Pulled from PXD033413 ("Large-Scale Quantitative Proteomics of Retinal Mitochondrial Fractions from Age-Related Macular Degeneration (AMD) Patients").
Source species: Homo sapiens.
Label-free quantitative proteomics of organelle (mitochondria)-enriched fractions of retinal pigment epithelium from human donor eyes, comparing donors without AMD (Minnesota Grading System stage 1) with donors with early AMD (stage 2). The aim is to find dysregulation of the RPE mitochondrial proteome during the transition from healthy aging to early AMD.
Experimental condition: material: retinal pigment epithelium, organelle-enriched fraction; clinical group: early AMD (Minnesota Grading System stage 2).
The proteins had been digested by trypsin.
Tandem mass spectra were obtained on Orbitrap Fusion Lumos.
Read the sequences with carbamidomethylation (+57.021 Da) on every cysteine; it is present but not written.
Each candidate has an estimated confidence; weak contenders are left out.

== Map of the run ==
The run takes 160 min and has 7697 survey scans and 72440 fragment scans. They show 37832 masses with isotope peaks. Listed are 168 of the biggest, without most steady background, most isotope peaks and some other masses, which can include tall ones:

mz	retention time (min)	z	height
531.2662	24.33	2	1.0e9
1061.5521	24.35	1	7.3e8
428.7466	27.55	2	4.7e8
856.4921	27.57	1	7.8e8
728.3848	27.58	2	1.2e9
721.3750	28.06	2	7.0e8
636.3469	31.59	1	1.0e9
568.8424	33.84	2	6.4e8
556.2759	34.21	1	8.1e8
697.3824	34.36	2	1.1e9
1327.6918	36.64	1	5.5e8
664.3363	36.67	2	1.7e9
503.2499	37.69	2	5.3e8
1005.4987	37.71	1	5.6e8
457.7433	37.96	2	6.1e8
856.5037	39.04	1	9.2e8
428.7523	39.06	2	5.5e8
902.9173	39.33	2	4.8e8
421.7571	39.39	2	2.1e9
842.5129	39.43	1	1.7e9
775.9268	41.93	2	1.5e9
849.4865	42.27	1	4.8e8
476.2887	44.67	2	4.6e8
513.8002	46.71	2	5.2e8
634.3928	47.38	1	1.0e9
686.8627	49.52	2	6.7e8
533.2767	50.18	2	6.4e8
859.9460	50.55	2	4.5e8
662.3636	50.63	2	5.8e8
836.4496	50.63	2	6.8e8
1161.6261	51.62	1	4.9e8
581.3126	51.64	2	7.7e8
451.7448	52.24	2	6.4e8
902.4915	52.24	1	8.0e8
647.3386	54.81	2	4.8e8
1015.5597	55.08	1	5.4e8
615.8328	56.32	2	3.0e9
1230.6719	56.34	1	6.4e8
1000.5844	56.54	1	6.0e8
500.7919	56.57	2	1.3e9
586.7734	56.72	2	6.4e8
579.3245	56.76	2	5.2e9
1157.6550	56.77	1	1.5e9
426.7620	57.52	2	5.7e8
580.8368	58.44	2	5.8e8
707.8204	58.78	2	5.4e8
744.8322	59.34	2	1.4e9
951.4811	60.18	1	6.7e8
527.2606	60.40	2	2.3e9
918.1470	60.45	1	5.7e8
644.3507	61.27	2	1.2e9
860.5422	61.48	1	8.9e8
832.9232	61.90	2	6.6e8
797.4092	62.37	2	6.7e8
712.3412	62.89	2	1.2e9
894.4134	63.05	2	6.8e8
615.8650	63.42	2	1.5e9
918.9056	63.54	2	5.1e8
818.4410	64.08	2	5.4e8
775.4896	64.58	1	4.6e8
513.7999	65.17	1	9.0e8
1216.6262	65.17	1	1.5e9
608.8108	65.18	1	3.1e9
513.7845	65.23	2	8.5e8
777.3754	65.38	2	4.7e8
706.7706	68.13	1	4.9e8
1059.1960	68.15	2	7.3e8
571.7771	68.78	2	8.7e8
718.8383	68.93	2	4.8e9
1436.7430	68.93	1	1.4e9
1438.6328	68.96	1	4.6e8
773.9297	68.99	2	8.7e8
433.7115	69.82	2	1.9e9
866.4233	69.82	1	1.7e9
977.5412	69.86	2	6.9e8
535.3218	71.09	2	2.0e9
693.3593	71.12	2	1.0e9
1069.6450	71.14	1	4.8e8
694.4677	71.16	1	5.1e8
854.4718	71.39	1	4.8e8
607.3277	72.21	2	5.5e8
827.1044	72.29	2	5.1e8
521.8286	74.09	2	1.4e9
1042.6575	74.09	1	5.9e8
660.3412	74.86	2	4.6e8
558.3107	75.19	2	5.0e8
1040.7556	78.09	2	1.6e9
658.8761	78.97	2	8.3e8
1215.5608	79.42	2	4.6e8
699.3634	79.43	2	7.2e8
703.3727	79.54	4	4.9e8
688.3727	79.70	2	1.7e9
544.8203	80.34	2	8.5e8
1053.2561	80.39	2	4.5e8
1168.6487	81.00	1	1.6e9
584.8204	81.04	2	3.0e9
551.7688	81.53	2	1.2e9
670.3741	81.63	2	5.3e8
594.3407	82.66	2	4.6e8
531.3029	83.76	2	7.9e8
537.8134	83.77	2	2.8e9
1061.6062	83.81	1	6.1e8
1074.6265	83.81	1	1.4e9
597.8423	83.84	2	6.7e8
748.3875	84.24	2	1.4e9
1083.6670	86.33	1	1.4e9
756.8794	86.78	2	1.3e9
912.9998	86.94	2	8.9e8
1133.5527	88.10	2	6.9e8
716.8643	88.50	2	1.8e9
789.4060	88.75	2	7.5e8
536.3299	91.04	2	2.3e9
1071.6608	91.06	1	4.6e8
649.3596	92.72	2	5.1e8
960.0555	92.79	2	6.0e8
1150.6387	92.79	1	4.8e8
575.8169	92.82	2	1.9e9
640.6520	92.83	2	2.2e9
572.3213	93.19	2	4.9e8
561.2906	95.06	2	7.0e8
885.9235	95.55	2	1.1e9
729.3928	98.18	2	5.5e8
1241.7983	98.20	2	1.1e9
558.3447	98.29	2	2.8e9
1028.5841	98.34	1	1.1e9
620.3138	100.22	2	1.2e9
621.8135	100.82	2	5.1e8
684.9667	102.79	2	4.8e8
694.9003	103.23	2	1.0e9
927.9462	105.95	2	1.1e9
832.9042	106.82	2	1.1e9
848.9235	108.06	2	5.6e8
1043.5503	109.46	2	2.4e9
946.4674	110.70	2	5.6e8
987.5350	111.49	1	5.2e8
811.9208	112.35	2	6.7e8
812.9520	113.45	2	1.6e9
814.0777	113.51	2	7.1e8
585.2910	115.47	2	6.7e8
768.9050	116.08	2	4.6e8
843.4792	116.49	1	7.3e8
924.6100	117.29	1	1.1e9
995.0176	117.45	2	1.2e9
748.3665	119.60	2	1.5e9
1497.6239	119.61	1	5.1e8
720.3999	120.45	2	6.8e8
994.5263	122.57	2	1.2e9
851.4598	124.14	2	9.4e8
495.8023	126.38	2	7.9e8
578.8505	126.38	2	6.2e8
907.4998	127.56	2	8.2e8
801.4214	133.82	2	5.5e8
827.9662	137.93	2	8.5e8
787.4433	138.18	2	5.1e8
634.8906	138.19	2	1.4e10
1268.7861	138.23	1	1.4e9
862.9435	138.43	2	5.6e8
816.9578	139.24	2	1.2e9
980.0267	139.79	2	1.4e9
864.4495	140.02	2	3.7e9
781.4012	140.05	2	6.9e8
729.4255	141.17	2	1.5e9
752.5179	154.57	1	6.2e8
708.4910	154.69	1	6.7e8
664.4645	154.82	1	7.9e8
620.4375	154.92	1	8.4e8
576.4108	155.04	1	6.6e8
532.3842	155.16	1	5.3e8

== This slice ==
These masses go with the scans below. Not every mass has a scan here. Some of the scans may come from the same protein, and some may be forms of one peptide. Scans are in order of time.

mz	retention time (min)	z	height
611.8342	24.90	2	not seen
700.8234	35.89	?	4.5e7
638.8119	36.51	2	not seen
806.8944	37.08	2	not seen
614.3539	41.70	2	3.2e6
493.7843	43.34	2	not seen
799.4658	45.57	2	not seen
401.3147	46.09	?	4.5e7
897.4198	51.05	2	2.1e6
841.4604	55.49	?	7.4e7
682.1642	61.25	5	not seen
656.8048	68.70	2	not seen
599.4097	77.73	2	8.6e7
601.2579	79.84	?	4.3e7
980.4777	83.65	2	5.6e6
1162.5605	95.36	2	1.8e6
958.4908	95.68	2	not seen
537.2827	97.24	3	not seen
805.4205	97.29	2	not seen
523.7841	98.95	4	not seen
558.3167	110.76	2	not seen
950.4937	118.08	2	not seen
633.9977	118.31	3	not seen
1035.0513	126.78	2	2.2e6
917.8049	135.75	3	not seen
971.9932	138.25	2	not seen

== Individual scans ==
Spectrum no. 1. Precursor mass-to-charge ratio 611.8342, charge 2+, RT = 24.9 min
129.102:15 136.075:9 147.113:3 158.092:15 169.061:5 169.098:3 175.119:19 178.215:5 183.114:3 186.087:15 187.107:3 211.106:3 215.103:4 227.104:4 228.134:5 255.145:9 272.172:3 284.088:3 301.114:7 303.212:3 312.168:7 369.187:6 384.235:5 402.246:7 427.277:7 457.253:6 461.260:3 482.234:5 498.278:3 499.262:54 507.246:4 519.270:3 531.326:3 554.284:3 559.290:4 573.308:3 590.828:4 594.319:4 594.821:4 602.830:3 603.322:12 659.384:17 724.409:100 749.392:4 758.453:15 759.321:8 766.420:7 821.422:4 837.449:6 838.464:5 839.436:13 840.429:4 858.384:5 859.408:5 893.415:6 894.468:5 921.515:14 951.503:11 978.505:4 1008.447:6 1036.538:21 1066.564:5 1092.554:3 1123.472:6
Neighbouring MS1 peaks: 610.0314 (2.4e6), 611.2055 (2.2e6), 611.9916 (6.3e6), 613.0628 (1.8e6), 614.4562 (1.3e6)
Annotation:
  724.409 y8
  499.262 b4
  175.119 y1
  158.092 y1-NH3
  186.087 internal-AGG
  839.436 y9
  603.322 precursor-NH3++
  951.503 b10
  255.145 y2-NH3
  312.168 y3-NH3
  766.420 b7
  837.449 b8
  369.187 y4-NH3
  457.253 y5
  482.234 b4-NH3
  228.134 b2
  384.235 b3
  821.422 y9-H2O
  749.392 b7-NH3
  978.505 y10-NH3
  1092.554 y11-NH3
  602.830 precursor-H2O++
  272.172 y2
  211.106 b2-NH3
ID: LNRDPGLAGGPR
Reliability: secure
Protein: Retinal guanylyl cyclase 1 (GUCY2D, Q02846)

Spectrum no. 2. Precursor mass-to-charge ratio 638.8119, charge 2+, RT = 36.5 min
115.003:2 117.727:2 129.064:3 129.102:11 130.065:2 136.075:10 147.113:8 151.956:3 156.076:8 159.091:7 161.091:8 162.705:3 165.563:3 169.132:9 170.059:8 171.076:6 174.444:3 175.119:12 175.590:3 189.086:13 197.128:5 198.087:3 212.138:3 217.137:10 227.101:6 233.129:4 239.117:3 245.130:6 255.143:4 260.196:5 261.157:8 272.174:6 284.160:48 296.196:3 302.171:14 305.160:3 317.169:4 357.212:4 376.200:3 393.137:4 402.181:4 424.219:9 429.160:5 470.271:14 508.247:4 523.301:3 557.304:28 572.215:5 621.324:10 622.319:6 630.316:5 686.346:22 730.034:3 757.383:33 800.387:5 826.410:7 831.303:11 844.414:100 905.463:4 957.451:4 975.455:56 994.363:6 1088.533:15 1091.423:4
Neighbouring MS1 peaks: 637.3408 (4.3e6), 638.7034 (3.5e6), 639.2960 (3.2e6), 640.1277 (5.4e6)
Annotation:
  844.414 y8
  975.455 y9
  284.160 b3-H2O
  757.383 y7
  557.304 y5
  686.346 y6
  1088.533 y10
  470.271 y4
  302.171 b3
  189.086 b2
  175.119 y1
  217.137 internal-LM-CO
  161.091 a2
  826.410 y8-H2O
  245.130 internal-LM
  171.076 b2-H2O
  272.174 y2
  255.143 y2-NH3
  957.451 y9-H2O
ID: TSLMSAESPTPR
Reliability: secure
Protein: Presenilin-2 (PSEN2, P49810)

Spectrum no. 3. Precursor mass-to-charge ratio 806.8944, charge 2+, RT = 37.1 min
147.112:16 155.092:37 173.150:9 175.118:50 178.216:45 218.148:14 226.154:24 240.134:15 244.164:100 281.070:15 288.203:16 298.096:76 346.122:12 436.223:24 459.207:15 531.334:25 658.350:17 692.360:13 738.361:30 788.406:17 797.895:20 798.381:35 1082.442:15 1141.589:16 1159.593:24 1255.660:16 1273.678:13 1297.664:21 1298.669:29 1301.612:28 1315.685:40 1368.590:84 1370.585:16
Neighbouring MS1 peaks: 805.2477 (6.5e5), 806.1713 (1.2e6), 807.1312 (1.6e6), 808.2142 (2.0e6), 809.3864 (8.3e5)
Annotation:
  298.096 b2
  175.118 y1
  1315.685 y12
  798.381 precursor-NH3++
  738.361 y13++
  1298.669 y12-NH3
  531.334 y4
  1297.664 y12-H2O
  797.895 precursor-H2O++
  658.350 y12++
  1082.442 b10
ID: HCPSEGSVLDSLRR
Reliability: probable
Protein: Retinal guanylyl cyclase 1 (GUCY2D, Q02846)

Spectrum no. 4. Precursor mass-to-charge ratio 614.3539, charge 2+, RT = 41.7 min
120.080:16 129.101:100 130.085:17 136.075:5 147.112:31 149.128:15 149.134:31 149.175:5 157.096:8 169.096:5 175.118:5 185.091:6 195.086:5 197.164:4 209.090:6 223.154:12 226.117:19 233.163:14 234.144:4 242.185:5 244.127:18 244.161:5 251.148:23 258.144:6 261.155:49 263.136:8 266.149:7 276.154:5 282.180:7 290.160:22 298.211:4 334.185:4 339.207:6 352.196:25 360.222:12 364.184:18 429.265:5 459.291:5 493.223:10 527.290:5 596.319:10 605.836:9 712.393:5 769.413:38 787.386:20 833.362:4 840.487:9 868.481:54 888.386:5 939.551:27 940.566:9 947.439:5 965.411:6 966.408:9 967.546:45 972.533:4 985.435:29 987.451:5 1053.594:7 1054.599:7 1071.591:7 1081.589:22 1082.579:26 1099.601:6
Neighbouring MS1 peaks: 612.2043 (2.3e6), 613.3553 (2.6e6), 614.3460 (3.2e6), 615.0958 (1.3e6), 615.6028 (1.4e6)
Annotation:
  129.101 a2
  868.481 b8
  261.155 y2
  967.546 b9
  769.413 b7
  147.112 y1
  939.551 a9
  1081.589 b10
  244.127 y2-NH3
  130.085 y1-NH3
  360.222 y3
  605.836 precursor-NH3++
  840.487 y7-NH3
  157.096 b2
  1054.599 y9-H2O isotope
  1053.594 y9-H2O
  459.291 y4
  429.265 y7++
  527.290 b5
  972.533 y8
ID: GVVDRLEVVNK
Reliability: secure
Protein: Mitochondrial inner membrane m-AAA protease component AFG3L2 (AFG3L2, Q9Y4W6)

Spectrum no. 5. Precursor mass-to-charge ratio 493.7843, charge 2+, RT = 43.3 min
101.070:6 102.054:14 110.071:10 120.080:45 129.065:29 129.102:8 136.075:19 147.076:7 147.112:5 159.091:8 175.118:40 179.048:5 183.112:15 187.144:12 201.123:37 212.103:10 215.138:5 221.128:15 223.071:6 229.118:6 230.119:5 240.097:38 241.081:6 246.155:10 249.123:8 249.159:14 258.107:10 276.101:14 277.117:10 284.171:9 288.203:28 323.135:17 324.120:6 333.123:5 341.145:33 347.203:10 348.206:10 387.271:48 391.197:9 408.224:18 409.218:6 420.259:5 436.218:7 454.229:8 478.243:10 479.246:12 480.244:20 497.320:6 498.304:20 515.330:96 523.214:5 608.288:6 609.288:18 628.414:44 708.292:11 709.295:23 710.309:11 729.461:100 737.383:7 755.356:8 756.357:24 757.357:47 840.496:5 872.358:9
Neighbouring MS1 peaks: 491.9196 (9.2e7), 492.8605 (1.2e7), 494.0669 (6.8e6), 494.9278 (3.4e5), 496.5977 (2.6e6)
Annotation:
  729.461 y6
  515.330 y4
  387.271 y3
  628.414 y5
  175.118 y1
  240.097 b2-H2O
  341.145 b3-H2O
  288.203 y2
  498.304 y4-NH3
  102.054 a1
  187.144 internal-TL-CO
  258.107 b2
  454.229 b4-H2O
  497.320 y4-H2O
  101.070 imm Q
  241.081 b2-NH3
  840.496 y7-NH3
  420.259 y7-H2O++
  215.138 internal-TL
ID: EQTLQVLR
Reliability: secure
Protein: Dolichyl pyrophosphate Man9GlcNAc2 alpha-1,3-glucosyltransferase (ALG6, Q9Y672)

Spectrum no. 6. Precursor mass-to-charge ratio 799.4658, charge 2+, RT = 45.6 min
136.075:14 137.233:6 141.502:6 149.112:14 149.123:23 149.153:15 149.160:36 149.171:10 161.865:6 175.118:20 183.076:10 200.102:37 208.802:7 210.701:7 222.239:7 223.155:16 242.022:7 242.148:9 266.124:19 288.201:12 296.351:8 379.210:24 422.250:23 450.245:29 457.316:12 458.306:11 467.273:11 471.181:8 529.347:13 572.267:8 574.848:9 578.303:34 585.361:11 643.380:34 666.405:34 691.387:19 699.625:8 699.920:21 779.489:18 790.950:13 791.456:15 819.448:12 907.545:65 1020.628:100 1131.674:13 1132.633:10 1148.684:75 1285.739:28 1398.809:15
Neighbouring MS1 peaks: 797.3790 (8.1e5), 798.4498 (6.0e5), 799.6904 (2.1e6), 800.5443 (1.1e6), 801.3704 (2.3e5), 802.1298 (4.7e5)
Annotation:
  1020.628 y9
  1148.684 y10
  907.545 y8
  200.102 b2
  643.380 y11++
  666.405 y6
  578.303 b5
  450.245 b4
  1285.739 y11
  379.210 internal-QLH
  422.250 a4
  699.920 y12++
  175.118 y1
  691.387 b6
  266.124 internal-HQ
  779.489 y7
  1398.809 y12
  791.456 a7
  529.347 y5
  1131.674 y10-NH3
  790.950 precursor-NH3++
  819.448 b7
  288.201 y2
  458.306 y4
  183.076 b2-NH3
  574.848 y10++
  242.148 internal-QL
ID: AQLHQLQLHAAVLR
Reliability: secure
Protein: V-type proton ATPase 116 kDa subunit a 3 (TCIRG1, Q13488)

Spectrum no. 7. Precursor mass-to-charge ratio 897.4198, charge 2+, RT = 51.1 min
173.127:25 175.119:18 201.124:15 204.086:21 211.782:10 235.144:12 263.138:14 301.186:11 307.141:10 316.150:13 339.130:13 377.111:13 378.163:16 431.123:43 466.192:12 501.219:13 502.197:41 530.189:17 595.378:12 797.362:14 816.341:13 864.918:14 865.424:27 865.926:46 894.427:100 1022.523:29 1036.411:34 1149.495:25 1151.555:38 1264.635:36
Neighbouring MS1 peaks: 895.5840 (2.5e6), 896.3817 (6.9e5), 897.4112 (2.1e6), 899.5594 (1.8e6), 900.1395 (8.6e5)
Annotation:
  894.427 y8
  865.926 precursor-CH4SO++ isotope
  431.123 b4
  502.197 a5
  1151.555 y10
  1264.635 y11
  1022.523 y9
  865.424 precursor-CH4SO++
  175.119 y1
  530.189 b5
  466.192 b5-CH4SO
ID: (pyro)-QGDM(ox)VLEKPYSEATAR
Reliability: probable
Protein: Mitochondrial inner membrane m-AAA protease component AFG3L2 (AFG3L2, Q9Y4W6)

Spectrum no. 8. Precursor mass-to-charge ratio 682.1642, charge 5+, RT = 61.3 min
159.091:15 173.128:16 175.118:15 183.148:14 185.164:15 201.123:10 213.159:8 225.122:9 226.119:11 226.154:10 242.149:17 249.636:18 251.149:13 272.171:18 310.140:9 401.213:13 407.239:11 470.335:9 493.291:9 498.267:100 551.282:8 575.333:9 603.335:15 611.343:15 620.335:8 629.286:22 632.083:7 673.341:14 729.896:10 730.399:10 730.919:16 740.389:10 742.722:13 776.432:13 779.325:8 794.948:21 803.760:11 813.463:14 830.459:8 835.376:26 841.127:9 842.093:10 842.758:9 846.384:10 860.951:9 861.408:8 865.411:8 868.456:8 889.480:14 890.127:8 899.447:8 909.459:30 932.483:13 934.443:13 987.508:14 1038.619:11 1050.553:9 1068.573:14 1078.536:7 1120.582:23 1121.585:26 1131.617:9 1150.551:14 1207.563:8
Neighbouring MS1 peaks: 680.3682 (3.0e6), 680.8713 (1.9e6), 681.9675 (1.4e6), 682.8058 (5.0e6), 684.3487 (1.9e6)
Annotation:
  498.267 y4
  909.459 y17++
  794.948 b14++
  249.636 y4++
  242.149 internal-LQ
  730.919 b13++
  173.128 internal-IS-CO
  175.118 y1
  611.343 y5
  603.335 b5
  889.480 b25+++
  1068.573 y9
  813.463 b7
  401.213 y3
  932.483 b26+++
  407.239 b7++
  1038.619 b9
  226.119 internal-QP
  226.154 internal-KP
  201.123 internal-IS
  740.389 y6
  310.140 internal-PPD
  1050.553 y9-H2O
  868.456 y7
  551.282 internal-PPDLQ
  1078.536 y20-H2O++
ID: RGFNKPIPKPPDLQPGSSNHGISLQEIPPER with an M+1 precursor
Reliability: probable
Protein: Retinal guanylyl cyclase 1 (GUCY2D, Q02846)

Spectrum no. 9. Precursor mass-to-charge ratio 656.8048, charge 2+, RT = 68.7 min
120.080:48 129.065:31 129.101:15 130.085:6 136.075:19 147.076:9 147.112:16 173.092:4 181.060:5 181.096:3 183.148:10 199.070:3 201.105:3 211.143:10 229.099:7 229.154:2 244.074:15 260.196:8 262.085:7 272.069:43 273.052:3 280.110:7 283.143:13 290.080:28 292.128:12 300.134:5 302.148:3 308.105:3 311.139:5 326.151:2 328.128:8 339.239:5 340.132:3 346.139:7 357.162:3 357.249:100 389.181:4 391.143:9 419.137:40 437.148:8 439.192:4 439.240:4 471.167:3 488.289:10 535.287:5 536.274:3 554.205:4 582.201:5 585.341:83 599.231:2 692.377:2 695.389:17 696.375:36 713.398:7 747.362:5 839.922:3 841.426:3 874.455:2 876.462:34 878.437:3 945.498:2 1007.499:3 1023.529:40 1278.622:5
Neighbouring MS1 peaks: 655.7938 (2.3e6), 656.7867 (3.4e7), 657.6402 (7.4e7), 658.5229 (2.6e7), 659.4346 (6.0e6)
Annotation:
  357.249 y3
  585.341 y5
  120.080 imm F
  272.069 b2-H2O
  1023.529 y8
  419.137 b3-H2O
  696.375 y6-NH3
  876.462 y7
  290.080 b2
  136.075 imm Y
  147.112 y1
  129.101 y1-H2O
  283.143 internal-FY-CO
  292.128 internal-YQ
  183.148 internal-PL-CO
  211.143 internal-PL
  488.289 y4
  260.196 y2
  437.148 b3
  229.099 internal-PM
  280.110 internal-CF-CO
  713.398 y6
  262.085 a2
  130.085 y1-NH3
  582.201 b4-H2O
  311.139 internal-FY
  339.239 y3-H2O
  389.181 internal-YQP
  201.105 internal-PM-CO
  308.105 internal-CF
  471.167 internal-CFY
  326.151 internal-PMP
  599.231 internal-CFYQ
ID: ECFYQPMPLK
Reliability: secure
Protein: Transmembrane emp24 domain-containing protein 5 (TMED5, Q9Y3A6)

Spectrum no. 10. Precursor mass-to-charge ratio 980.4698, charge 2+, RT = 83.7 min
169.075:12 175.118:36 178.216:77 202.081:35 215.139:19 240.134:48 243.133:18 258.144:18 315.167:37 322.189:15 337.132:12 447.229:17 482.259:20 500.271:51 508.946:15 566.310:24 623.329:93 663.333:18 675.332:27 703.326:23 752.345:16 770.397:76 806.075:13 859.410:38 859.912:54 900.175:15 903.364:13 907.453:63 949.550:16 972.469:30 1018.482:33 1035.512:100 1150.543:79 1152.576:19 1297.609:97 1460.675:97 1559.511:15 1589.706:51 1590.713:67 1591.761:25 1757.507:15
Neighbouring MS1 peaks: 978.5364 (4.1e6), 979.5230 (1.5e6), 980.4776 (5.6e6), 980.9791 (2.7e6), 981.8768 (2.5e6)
Annotation:
  1035.512 y8
  1460.675 y11
  1297.609 y10
  623.329 y5
  1150.543 y9
  770.397 y6
  1590.713 y12 isotope
  907.453 y7
  859.912 y13++ isotope
  500.271 b4
  1589.706 y12
  240.134 internal-EK-H2O
  859.410 y13++
  175.118 y1
  1018.482 y8-NH3
  566.310 y4
  482.259 b4-H2O
  215.139 a2
  663.333 b5
  243.133 b2
  258.144 internal-EK
  322.189 y2
ID: LEKEYFDQHFGPFFR
Reliability: secure
Protein: NPC intracellular cholesterol transporter 1 (NPC1, O15118)

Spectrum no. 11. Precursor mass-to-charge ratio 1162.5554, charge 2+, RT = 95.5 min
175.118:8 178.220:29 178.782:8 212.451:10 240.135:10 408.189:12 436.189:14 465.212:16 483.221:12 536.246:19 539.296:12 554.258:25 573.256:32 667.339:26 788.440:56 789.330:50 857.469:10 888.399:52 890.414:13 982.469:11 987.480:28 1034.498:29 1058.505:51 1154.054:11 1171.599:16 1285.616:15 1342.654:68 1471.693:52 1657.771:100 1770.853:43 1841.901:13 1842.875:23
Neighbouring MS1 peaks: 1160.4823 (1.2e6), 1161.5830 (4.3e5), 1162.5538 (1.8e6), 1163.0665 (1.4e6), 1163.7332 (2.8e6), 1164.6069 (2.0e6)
Annotation:
  1657.771 y14
  1342.654 y12
  1471.693 y13
  888.399 y7
  1058.505 y9
  789.330 y6
  1770.853 y15
  573.256 y4
  987.480 y8
  667.339 b8
  554.258 b7
  536.246 b7-H2O
  465.212 b6-H2O
  1171.599 y10
  1285.616 y11
  436.189 y3
  1841.901 y16
  483.221 b6
  539.296 internal-PAALW
  982.469 b10
  1154.054 precursor-NH3++
  240.135 internal-PAA
  175.118 y1
ID: GAEGPAALWEGNLAVVSEHCTR
Reliability: secure
Protein: Retinal guanylyl cyclase 1 (GUCY2D, Q02846)

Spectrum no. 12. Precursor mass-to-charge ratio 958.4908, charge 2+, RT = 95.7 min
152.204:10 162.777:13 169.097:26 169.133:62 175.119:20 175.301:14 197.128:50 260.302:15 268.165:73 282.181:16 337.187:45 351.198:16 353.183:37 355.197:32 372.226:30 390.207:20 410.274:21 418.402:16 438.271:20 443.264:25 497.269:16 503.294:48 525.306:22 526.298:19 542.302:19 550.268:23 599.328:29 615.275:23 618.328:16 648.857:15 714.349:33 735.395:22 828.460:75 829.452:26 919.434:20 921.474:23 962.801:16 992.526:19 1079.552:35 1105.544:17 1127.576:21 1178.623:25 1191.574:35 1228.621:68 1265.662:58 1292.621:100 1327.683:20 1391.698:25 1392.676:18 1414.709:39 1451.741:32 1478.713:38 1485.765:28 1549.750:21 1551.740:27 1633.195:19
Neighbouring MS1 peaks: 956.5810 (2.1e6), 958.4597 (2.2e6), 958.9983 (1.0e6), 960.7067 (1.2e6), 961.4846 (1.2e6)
Annotation:
  1292.621 y12
  828.460 y8
  268.165 b3
  1228.621 y12-CH4SO
  503.294 y5
  1414.709 y14-CH4SO
  1478.713 y14
  1191.574 y11
  355.197 internal-PVAS
  1391.698 y13
  921.474 y18-NH3++
  525.306 b6
  1127.576 y11-CH4SO
  410.274 a5
  1549.750 y15
  390.207 y4
  1327.683 y13-CH4SO
  438.271 b5
  175.119 y1
  618.328 y6
ID: GLPVASVTSM(ox)EPLDLSGAR
Reliability: secure
Protein: Retinal guanylyl cyclase 1 (GUCY2D, Q02846)

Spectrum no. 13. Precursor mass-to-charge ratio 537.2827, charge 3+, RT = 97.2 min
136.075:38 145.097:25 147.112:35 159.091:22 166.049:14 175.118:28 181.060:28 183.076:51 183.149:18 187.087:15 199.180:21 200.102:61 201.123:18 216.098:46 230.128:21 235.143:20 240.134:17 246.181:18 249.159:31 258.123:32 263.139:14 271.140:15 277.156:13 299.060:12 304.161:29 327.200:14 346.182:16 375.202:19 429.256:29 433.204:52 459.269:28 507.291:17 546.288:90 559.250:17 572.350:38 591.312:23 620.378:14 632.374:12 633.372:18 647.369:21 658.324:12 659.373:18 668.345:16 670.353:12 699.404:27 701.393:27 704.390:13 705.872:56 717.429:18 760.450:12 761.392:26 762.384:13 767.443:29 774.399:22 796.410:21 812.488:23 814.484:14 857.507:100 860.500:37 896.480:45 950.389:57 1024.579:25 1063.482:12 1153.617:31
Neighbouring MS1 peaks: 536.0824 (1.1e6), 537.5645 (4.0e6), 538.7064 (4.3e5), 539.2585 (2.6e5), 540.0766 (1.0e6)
Annotation:
  200.102 b2
  705.872 y11++
  183.076 b2-NH3
  896.480 y7
  147.112 y1
  1153.617 y9
  767.443 y6
  761.392 y12-NH3++
  1024.579 y8
  159.091 imm W
  375.202 internal-FIN
  246.181 y2
  507.291 y4
  271.140 b3
  620.378 y5
  670.353 y10++
ID: AQAWEKEFINFVK
Reliability: secure
Protein: NPC intracellular cholesterol transporter 1 (NPC1, O15118)
Likely co-fragmented peptide: NGVHFLQLELINGR [z=3] - y1 175.118, y3 346.182, y4 459.269, y5 572.350, b6 668.345, y6 701.393, b7 796.410

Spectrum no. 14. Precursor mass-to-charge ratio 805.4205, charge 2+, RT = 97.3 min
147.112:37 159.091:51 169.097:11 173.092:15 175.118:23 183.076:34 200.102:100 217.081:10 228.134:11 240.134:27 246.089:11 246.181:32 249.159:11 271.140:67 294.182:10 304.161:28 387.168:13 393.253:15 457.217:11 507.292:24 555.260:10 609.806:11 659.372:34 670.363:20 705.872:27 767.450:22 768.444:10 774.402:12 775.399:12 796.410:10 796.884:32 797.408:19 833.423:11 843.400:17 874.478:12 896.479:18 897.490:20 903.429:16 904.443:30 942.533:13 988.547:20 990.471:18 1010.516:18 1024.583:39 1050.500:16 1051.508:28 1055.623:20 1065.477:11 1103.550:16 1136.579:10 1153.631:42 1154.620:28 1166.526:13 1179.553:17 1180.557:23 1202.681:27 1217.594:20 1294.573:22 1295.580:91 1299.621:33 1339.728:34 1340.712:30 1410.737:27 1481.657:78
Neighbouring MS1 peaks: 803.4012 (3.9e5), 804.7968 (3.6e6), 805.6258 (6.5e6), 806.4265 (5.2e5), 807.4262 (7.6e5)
Same neutral mass as scan 13, in a different charge state and at about the same time. Recurring here: that scan's y2, y4, y6, y7, y8, y9, y10++ and y11++.
Annotation:
  200.102 b2
  271.140 b3
  159.091 imm W
  1153.631 y9
  1024.583 y8
  147.112 y1
  183.076 b2-NH3
  246.181 y2
  1410.737 y11
  705.872 y11++
  507.292 y4
  767.450 y6
  1217.594 b10
  897.490 y7 isotope
  670.363 y10++
  896.479 y7
  990.471 b8
  843.400 b7
  1103.550 b9
  393.253 y3
  387.168 internal-AWE
  457.217 b4
  228.134 internal-IN
  796.410 precursor-H2O++
ID: AQAWEKEFINFVK
Reliability: secure
Protein: NPC intracellular cholesterol transporter 1 (NPC1, O15118)
Likely co-fragmented peptide: KWDEFEDILEER [z=2] - y1 175.118, y2 304.161, y5 659.372, y6 774.402, y9 1179.553, y10 1294.573

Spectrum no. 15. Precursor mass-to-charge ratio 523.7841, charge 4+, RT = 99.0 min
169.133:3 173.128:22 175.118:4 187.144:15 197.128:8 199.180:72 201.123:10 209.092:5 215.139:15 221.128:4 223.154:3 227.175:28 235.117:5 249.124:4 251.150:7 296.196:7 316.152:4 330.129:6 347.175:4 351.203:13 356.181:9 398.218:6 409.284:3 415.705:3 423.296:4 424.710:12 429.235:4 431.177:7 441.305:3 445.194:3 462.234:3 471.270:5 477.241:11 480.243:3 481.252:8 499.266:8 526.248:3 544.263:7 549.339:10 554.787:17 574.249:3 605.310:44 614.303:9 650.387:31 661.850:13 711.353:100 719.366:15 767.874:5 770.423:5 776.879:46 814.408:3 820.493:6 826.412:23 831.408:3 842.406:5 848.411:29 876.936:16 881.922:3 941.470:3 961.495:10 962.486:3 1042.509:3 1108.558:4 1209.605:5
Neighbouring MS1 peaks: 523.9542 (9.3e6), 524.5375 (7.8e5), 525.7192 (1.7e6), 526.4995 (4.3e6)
Annotation:
  711.353 y7
  199.180 a2
  776.879 y14++
  605.310 y11++
  848.411 y8
  227.175 b2
  826.412 y15++
  173.128 internal-TV-CO
  554.787 y10++
  876.936 y16++
  187.144 internal-LT-CO
  719.366 y13++
  215.139 internal-LT
  661.850 y12++
  424.710 y8++
  477.241 y5
  961.495 y9
  201.123 internal-TV
  614.303 y6
  356.181 y7++
  499.266 internal-TFLH
  197.128 internal-LT-H2O
  481.252 y9++
  251.150 internal-LH
  431.177 internal-TVDD
  330.129 internal-VDD
  398.218 internal-FLH
  1209.605 y11
  770.423 b7
  235.117 internal-HP
  767.874 y14-H2O++
  175.118 y1
  429.235 internal-LTVD
  249.124 internal-TF
  221.128 internal-TF-CO
  1108.558 y10
  423.296 b4-H2O
  316.152 internal-TVD
  347.175 y7-H2O++
  441.305 b4
  415.705 y8-H2O++
  223.154 internal-LH-CO
  445.194 internal-DDIT
ID: IILTVDDITFLHPHGGTSR
Reliability: secure
Protein: Retinal guanylyl cyclase 1 (GUCY2D, Q02846)

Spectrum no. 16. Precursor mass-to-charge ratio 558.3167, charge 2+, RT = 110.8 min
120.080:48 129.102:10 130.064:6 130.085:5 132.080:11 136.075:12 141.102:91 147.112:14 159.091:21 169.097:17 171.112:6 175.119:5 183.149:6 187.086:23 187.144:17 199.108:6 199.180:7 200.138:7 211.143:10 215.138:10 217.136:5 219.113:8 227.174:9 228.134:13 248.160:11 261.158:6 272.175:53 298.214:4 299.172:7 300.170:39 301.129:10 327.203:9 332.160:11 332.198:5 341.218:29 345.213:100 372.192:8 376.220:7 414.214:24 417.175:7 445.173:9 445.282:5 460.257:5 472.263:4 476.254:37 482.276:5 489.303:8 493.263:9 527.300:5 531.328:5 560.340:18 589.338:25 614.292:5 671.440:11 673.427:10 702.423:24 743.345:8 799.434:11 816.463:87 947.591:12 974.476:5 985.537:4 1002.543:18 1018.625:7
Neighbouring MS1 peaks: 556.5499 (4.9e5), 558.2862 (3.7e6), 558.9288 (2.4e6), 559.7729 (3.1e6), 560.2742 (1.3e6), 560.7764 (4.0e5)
Annotation:
  345.213 y3
  816.463 y7
  272.175 a2
  300.170 b2
  476.254 y4
  341.218 internal-NLL
  589.338 y5
  414.214 b3
  702.423 y6
  159.091 imm W
  1002.543 y8
  147.112 y1
  228.134 internal-NL
  248.160 y2
  799.434 y7-NH3
  129.102 y1-H2O
  301.129 internal-WN
  327.203 y3-H2O
  493.263 y8-NH3++
  227.174 internal-LL
  200.138 internal-NL-CO
  199.180 internal-LL-CO
  199.108 internal-PT
  171.112 internal-PT-CO
  527.300 b4
  130.085 y1-NH3
ID: LWNLLMPTK
Reliability: secure
Protein: ELMO domain-containing protein 2 (ELMOD2, Q8IZ81)

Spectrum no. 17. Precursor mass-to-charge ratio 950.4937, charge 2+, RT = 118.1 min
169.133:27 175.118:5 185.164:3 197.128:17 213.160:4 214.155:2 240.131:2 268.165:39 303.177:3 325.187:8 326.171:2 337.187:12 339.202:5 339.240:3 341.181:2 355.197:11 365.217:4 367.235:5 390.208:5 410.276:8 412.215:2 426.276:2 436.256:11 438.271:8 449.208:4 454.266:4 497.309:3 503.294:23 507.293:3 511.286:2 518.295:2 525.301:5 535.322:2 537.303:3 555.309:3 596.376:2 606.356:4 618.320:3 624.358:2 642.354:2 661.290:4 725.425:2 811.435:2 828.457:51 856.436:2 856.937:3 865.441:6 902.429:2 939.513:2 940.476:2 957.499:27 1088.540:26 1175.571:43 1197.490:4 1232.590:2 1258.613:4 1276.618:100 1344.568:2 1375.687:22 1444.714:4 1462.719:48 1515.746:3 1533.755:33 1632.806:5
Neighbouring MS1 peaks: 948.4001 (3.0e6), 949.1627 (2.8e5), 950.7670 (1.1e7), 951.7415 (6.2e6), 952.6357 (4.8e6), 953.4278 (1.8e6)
Against scan 12, the neutral mass is about 15.99 Da lighter. Recurring here: that scan's b3, b5, b6, y1, y4, y5, y6 and y8. Moved by the same mass: that scan's y11 to 1175.571, y12 to 1276.618, y13 to 1375.687, y14 to 1462.719, y15 to 1533.755.
Annotation:
  1276.618 y12
  828.457 y8
  1462.719 y14
  1175.571 y11
  268.165 b3
  1533.755 y15
  169.133 internal-PV-CO
  957.499 y9
  1088.540 y10
  503.294 y5
  1375.687 y13
  197.128 internal-PV
  355.197 internal-PVAS
  410.276 a5
  438.271 b5
  865.441 y17++
  367.235 b4
  525.301 b6
  175.118 y1
  390.208 y4
  606.356 b7-H2O
  454.266 internal-PVASV
  1258.613 y12-H2O
  1444.714 y14-H2O
  618.320 y6
  339.240 a4
  856.937 y17-NH3++
  303.177 y3
  555.309 internal-PVASVT
  507.293 b6-H2O
  1515.746 y15-H2O
  497.309 a6
  725.425 b8
  811.435 y8-NH3
  856.436 y17-H2O++
  940.476 y9-NH3
  326.171 internal-PLD
ID: GLPVASVTSMEPLDLSGAR
Reliability: secure
Protein: Retinal guanylyl cyclase 1 (GUCY2D, Q02846)

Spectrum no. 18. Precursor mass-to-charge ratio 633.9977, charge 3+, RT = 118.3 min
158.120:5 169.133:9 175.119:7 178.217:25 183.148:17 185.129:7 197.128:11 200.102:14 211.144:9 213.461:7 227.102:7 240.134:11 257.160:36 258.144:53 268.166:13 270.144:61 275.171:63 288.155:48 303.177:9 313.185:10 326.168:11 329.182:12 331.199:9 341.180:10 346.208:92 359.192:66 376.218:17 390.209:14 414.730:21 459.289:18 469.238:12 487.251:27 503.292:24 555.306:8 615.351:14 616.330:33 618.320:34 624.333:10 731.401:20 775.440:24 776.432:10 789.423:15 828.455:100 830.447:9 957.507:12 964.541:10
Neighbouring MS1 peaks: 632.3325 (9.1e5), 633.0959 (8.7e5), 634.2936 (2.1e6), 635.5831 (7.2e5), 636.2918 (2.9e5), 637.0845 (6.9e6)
Same neutral mass as scan 17, at another charge and at about the same time. Recurring here: that scan's b3, y1, y3, y4, y5, y6, y8 and y9.
Annotation:
  828.455 y8
  359.192 internal-ASVT
  270.144 internal-SVT-H2O
  258.144 internal-VAS
  288.155 internal-SVT
  618.320 y6
  503.292 y5
  414.730 y8++
  731.401 y7
  390.209 y4
  268.166 b3
  329.182 internal-LSGA
  957.507 y9
  240.134 internal-VAS-H2O
  326.168 internal-PLD
  303.177 y3
  175.119 y1
ID: GLPVASVTSMEPLDLSGAR
Reliability: secure
Protein: Retinal guanylyl cyclase 1 (GUCY2D, Q02846)

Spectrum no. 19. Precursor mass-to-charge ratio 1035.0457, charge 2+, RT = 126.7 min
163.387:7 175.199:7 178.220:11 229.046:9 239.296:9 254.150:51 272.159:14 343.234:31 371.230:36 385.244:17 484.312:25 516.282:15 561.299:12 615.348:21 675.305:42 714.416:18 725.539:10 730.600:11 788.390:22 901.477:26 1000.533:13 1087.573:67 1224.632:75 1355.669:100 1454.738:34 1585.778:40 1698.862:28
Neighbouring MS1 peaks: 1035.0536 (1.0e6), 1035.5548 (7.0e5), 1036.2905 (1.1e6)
Annotation:
  1355.669 y12
  1224.632 y11
  1087.573 y10
  254.150 b3-H2O
  675.305 y6
  1585.778 y14
  371.230 b4
  1454.738 y13
  343.234 a4
  1698.862 y15
  901.477 y8
  484.312 b5
  788.390 y7
  615.348 b6
  714.416 b7
  385.244 internal-TAVI
  272.159 b3
  1000.533 y9
ID: VTAVIMVMHSVLLGGEEQR
Reliability: secure
Protein: Retinal guanylyl cyclase 1 (GUCY2D, Q02846)

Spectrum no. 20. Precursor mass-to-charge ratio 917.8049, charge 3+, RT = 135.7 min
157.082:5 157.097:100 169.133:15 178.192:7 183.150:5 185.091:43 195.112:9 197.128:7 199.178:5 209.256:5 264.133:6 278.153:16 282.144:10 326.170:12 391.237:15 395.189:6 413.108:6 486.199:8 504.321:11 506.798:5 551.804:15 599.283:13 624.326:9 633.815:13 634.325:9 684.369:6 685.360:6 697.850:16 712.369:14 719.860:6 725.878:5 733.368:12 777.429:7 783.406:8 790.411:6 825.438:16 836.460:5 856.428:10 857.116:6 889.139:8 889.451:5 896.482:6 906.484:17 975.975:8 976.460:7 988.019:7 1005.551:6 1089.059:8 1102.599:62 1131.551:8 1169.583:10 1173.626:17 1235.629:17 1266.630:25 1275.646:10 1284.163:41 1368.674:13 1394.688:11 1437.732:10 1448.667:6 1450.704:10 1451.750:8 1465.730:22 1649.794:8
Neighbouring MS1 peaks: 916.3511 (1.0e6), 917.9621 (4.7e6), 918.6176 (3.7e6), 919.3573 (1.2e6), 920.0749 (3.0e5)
Annotation:
  157.097 a2
  1102.599 y9
  185.091 b2
  1284.163 y22++
  1235.629 y21++
  906.484 y7
  1173.626 y10
  278.153 y2
  169.133 internal-PV-CO
  551.804 y9++
  391.237 y3
  712.369 internal-PVECIL
  599.283 internal-PVECI
  326.170 internal-PVE
  504.321 y4
  1275.646 y22-NH3++
  282.144 b3
  1450.704 b13
  195.112 internal-PP
  624.326 internal-PPLCR
  486.199 internal-PVEC
  1649.794 b15
  777.429 y6
  197.128 internal-PV
  1005.551 y8
  790.411 b7-H2O
  264.133 b3-H2O
  889.451 y7-NH3
ID: SPPPLCRPLVSMDQAPVECILLMK
Reliability: probable
Protein: Retinal guanylyl cyclase 1 (GUCY2D, Q02846)

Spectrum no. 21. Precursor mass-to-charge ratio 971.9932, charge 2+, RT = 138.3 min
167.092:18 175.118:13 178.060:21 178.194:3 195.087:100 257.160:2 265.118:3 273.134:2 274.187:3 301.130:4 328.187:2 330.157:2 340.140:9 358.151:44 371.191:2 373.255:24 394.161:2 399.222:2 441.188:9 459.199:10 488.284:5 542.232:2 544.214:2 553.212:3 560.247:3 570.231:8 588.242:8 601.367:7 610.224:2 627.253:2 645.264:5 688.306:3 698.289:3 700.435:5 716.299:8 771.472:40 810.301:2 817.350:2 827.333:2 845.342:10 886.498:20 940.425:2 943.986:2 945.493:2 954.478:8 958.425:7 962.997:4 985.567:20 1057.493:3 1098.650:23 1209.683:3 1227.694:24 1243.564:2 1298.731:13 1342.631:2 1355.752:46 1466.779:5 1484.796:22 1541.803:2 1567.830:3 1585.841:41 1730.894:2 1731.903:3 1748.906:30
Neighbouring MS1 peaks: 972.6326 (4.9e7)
Annotation:
  195.087 b2
  1355.752 y13
  358.151 b3
  1585.841 y15
  771.472 y7
  1748.906 y16
  373.255 y3
  1227.694 y11
  1098.650 y10
  1484.796 y14
  985.567 y9
  886.498 y8
  167.092 a2
  1298.731 y12
  175.118 y1
  459.199 b4
  845.342 b8
  441.188 b4-H2O
  340.140 b3-H2O
  588.242 b5
  716.299 b7
  570.231 b5-H2O
  601.367 y5
  958.425 b9
  488.284 y4
  645.264 b6
  700.435 y6
  1466.779 y14-H2O
  301.130 internal-HY
  962.997 precursor-H2O++
  274.187 y2
  1057.493 b10
  698.289 b7-H2O
  1567.830 y15-H2O
  1209.683 y11-H2O
  1731.903 y16-H2O isotope
  688.306 a7
  265.118 internal-YT
  560.247 a5
  817.350 a8
  627.253 b6-H2O
  394.161 internal-YTE
  328.187 internal-LVD
  1243.564 b12
  827.333 b8-H2O
  273.134 internal-HY-CO
  1730.894 y16-H2O
  940.425 b9-H2O
  330.157 a3
  257.160 y2-NH3
  1342.631 b13
  371.191 internal-GAEL
  399.222 internal-LVDA
ID: GHYTEGAELVDAVLDVVR
Reliability: secure
Protein: Tubulin beta-4A chain (TUBB4A, P04350) (or a close relative)

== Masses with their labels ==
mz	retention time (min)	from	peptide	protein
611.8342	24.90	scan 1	LNRDPGLAGGPR	GUCY2D
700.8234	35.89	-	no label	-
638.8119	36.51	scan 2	TSLMSAESPTPR	PSEN2
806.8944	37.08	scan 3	HCPSEGSVLDSLRR	GUCY2D
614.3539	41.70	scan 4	GVVDRLEVVNK	AFG3L2
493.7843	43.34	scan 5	EQTLQVLR	ALG6
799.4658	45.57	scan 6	AQLHQLQLHAAVLR	TCIRG1
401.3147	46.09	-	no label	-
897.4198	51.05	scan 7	(pyro)-QGDM(ox)VLEKPYSEATAR	AFG3L2
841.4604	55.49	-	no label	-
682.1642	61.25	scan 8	RGFNKPIPKPPDLQPGSSNHGISLQEIPPER with an M+1 precursor	GUCY2D
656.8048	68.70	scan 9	ECFYQPMPLK	TMED5
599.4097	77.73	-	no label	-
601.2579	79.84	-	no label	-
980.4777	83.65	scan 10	LEKEYFDQHFGPFFR	NPC1
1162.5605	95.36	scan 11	GAEGPAALWEGNLAVVSEHCTR	GUCY2D
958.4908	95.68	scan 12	GLPVASVTSM(ox)EPLDLSGAR	GUCY2D
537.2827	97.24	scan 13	AQAWEKEFINFVK	NPC1
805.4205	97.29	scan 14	AQAWEKEFINFVK	NPC1
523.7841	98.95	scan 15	IILTVDDITFLHPHGGTSR	GUCY2D
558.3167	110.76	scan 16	LWNLLMPTK	ELMOD2
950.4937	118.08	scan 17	GLPVASVTSMEPLDLSGAR	GUCY2D
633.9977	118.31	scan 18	GLPVASVTSMEPLDLSGAR	GUCY2D
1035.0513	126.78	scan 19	VTAVIMVMHSVLLGGEEQR	GUCY2D
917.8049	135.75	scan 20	SPPPLCRPLVSMDQAPVECILLMK	GUCY2D
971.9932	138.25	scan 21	GHYTEGAELVDAVLDVVR	TUBB4A (or a close relative)

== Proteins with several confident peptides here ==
- Scans 1, 3, 8, 11, 12, 15, 17, 18, 19 and 20: 8 peptides of Retinal guanylyl cyclase 1 (GUCY2D, Q02846). These scans cover residues 84-95, 209-227, 239-257, 314-327, 503-521, 603-624, 762-785 and 1060-1090 of its 1103 residues.
- Scans 4 and 7: 2 peptides of Mitochondrial inner membrane m-AAA protease component AFG3L2 (AFG3L2, Q9Y4W6). These scans cover residues 183-193 and 680-695 of its 797 residues.
- Scans 10, 13 and 14: 2 peptides of NPC intracellular cholesterol transporter 1 (NPC1, O15118). These scans cover residues 390-404 and 580-592 of its 1278 residues.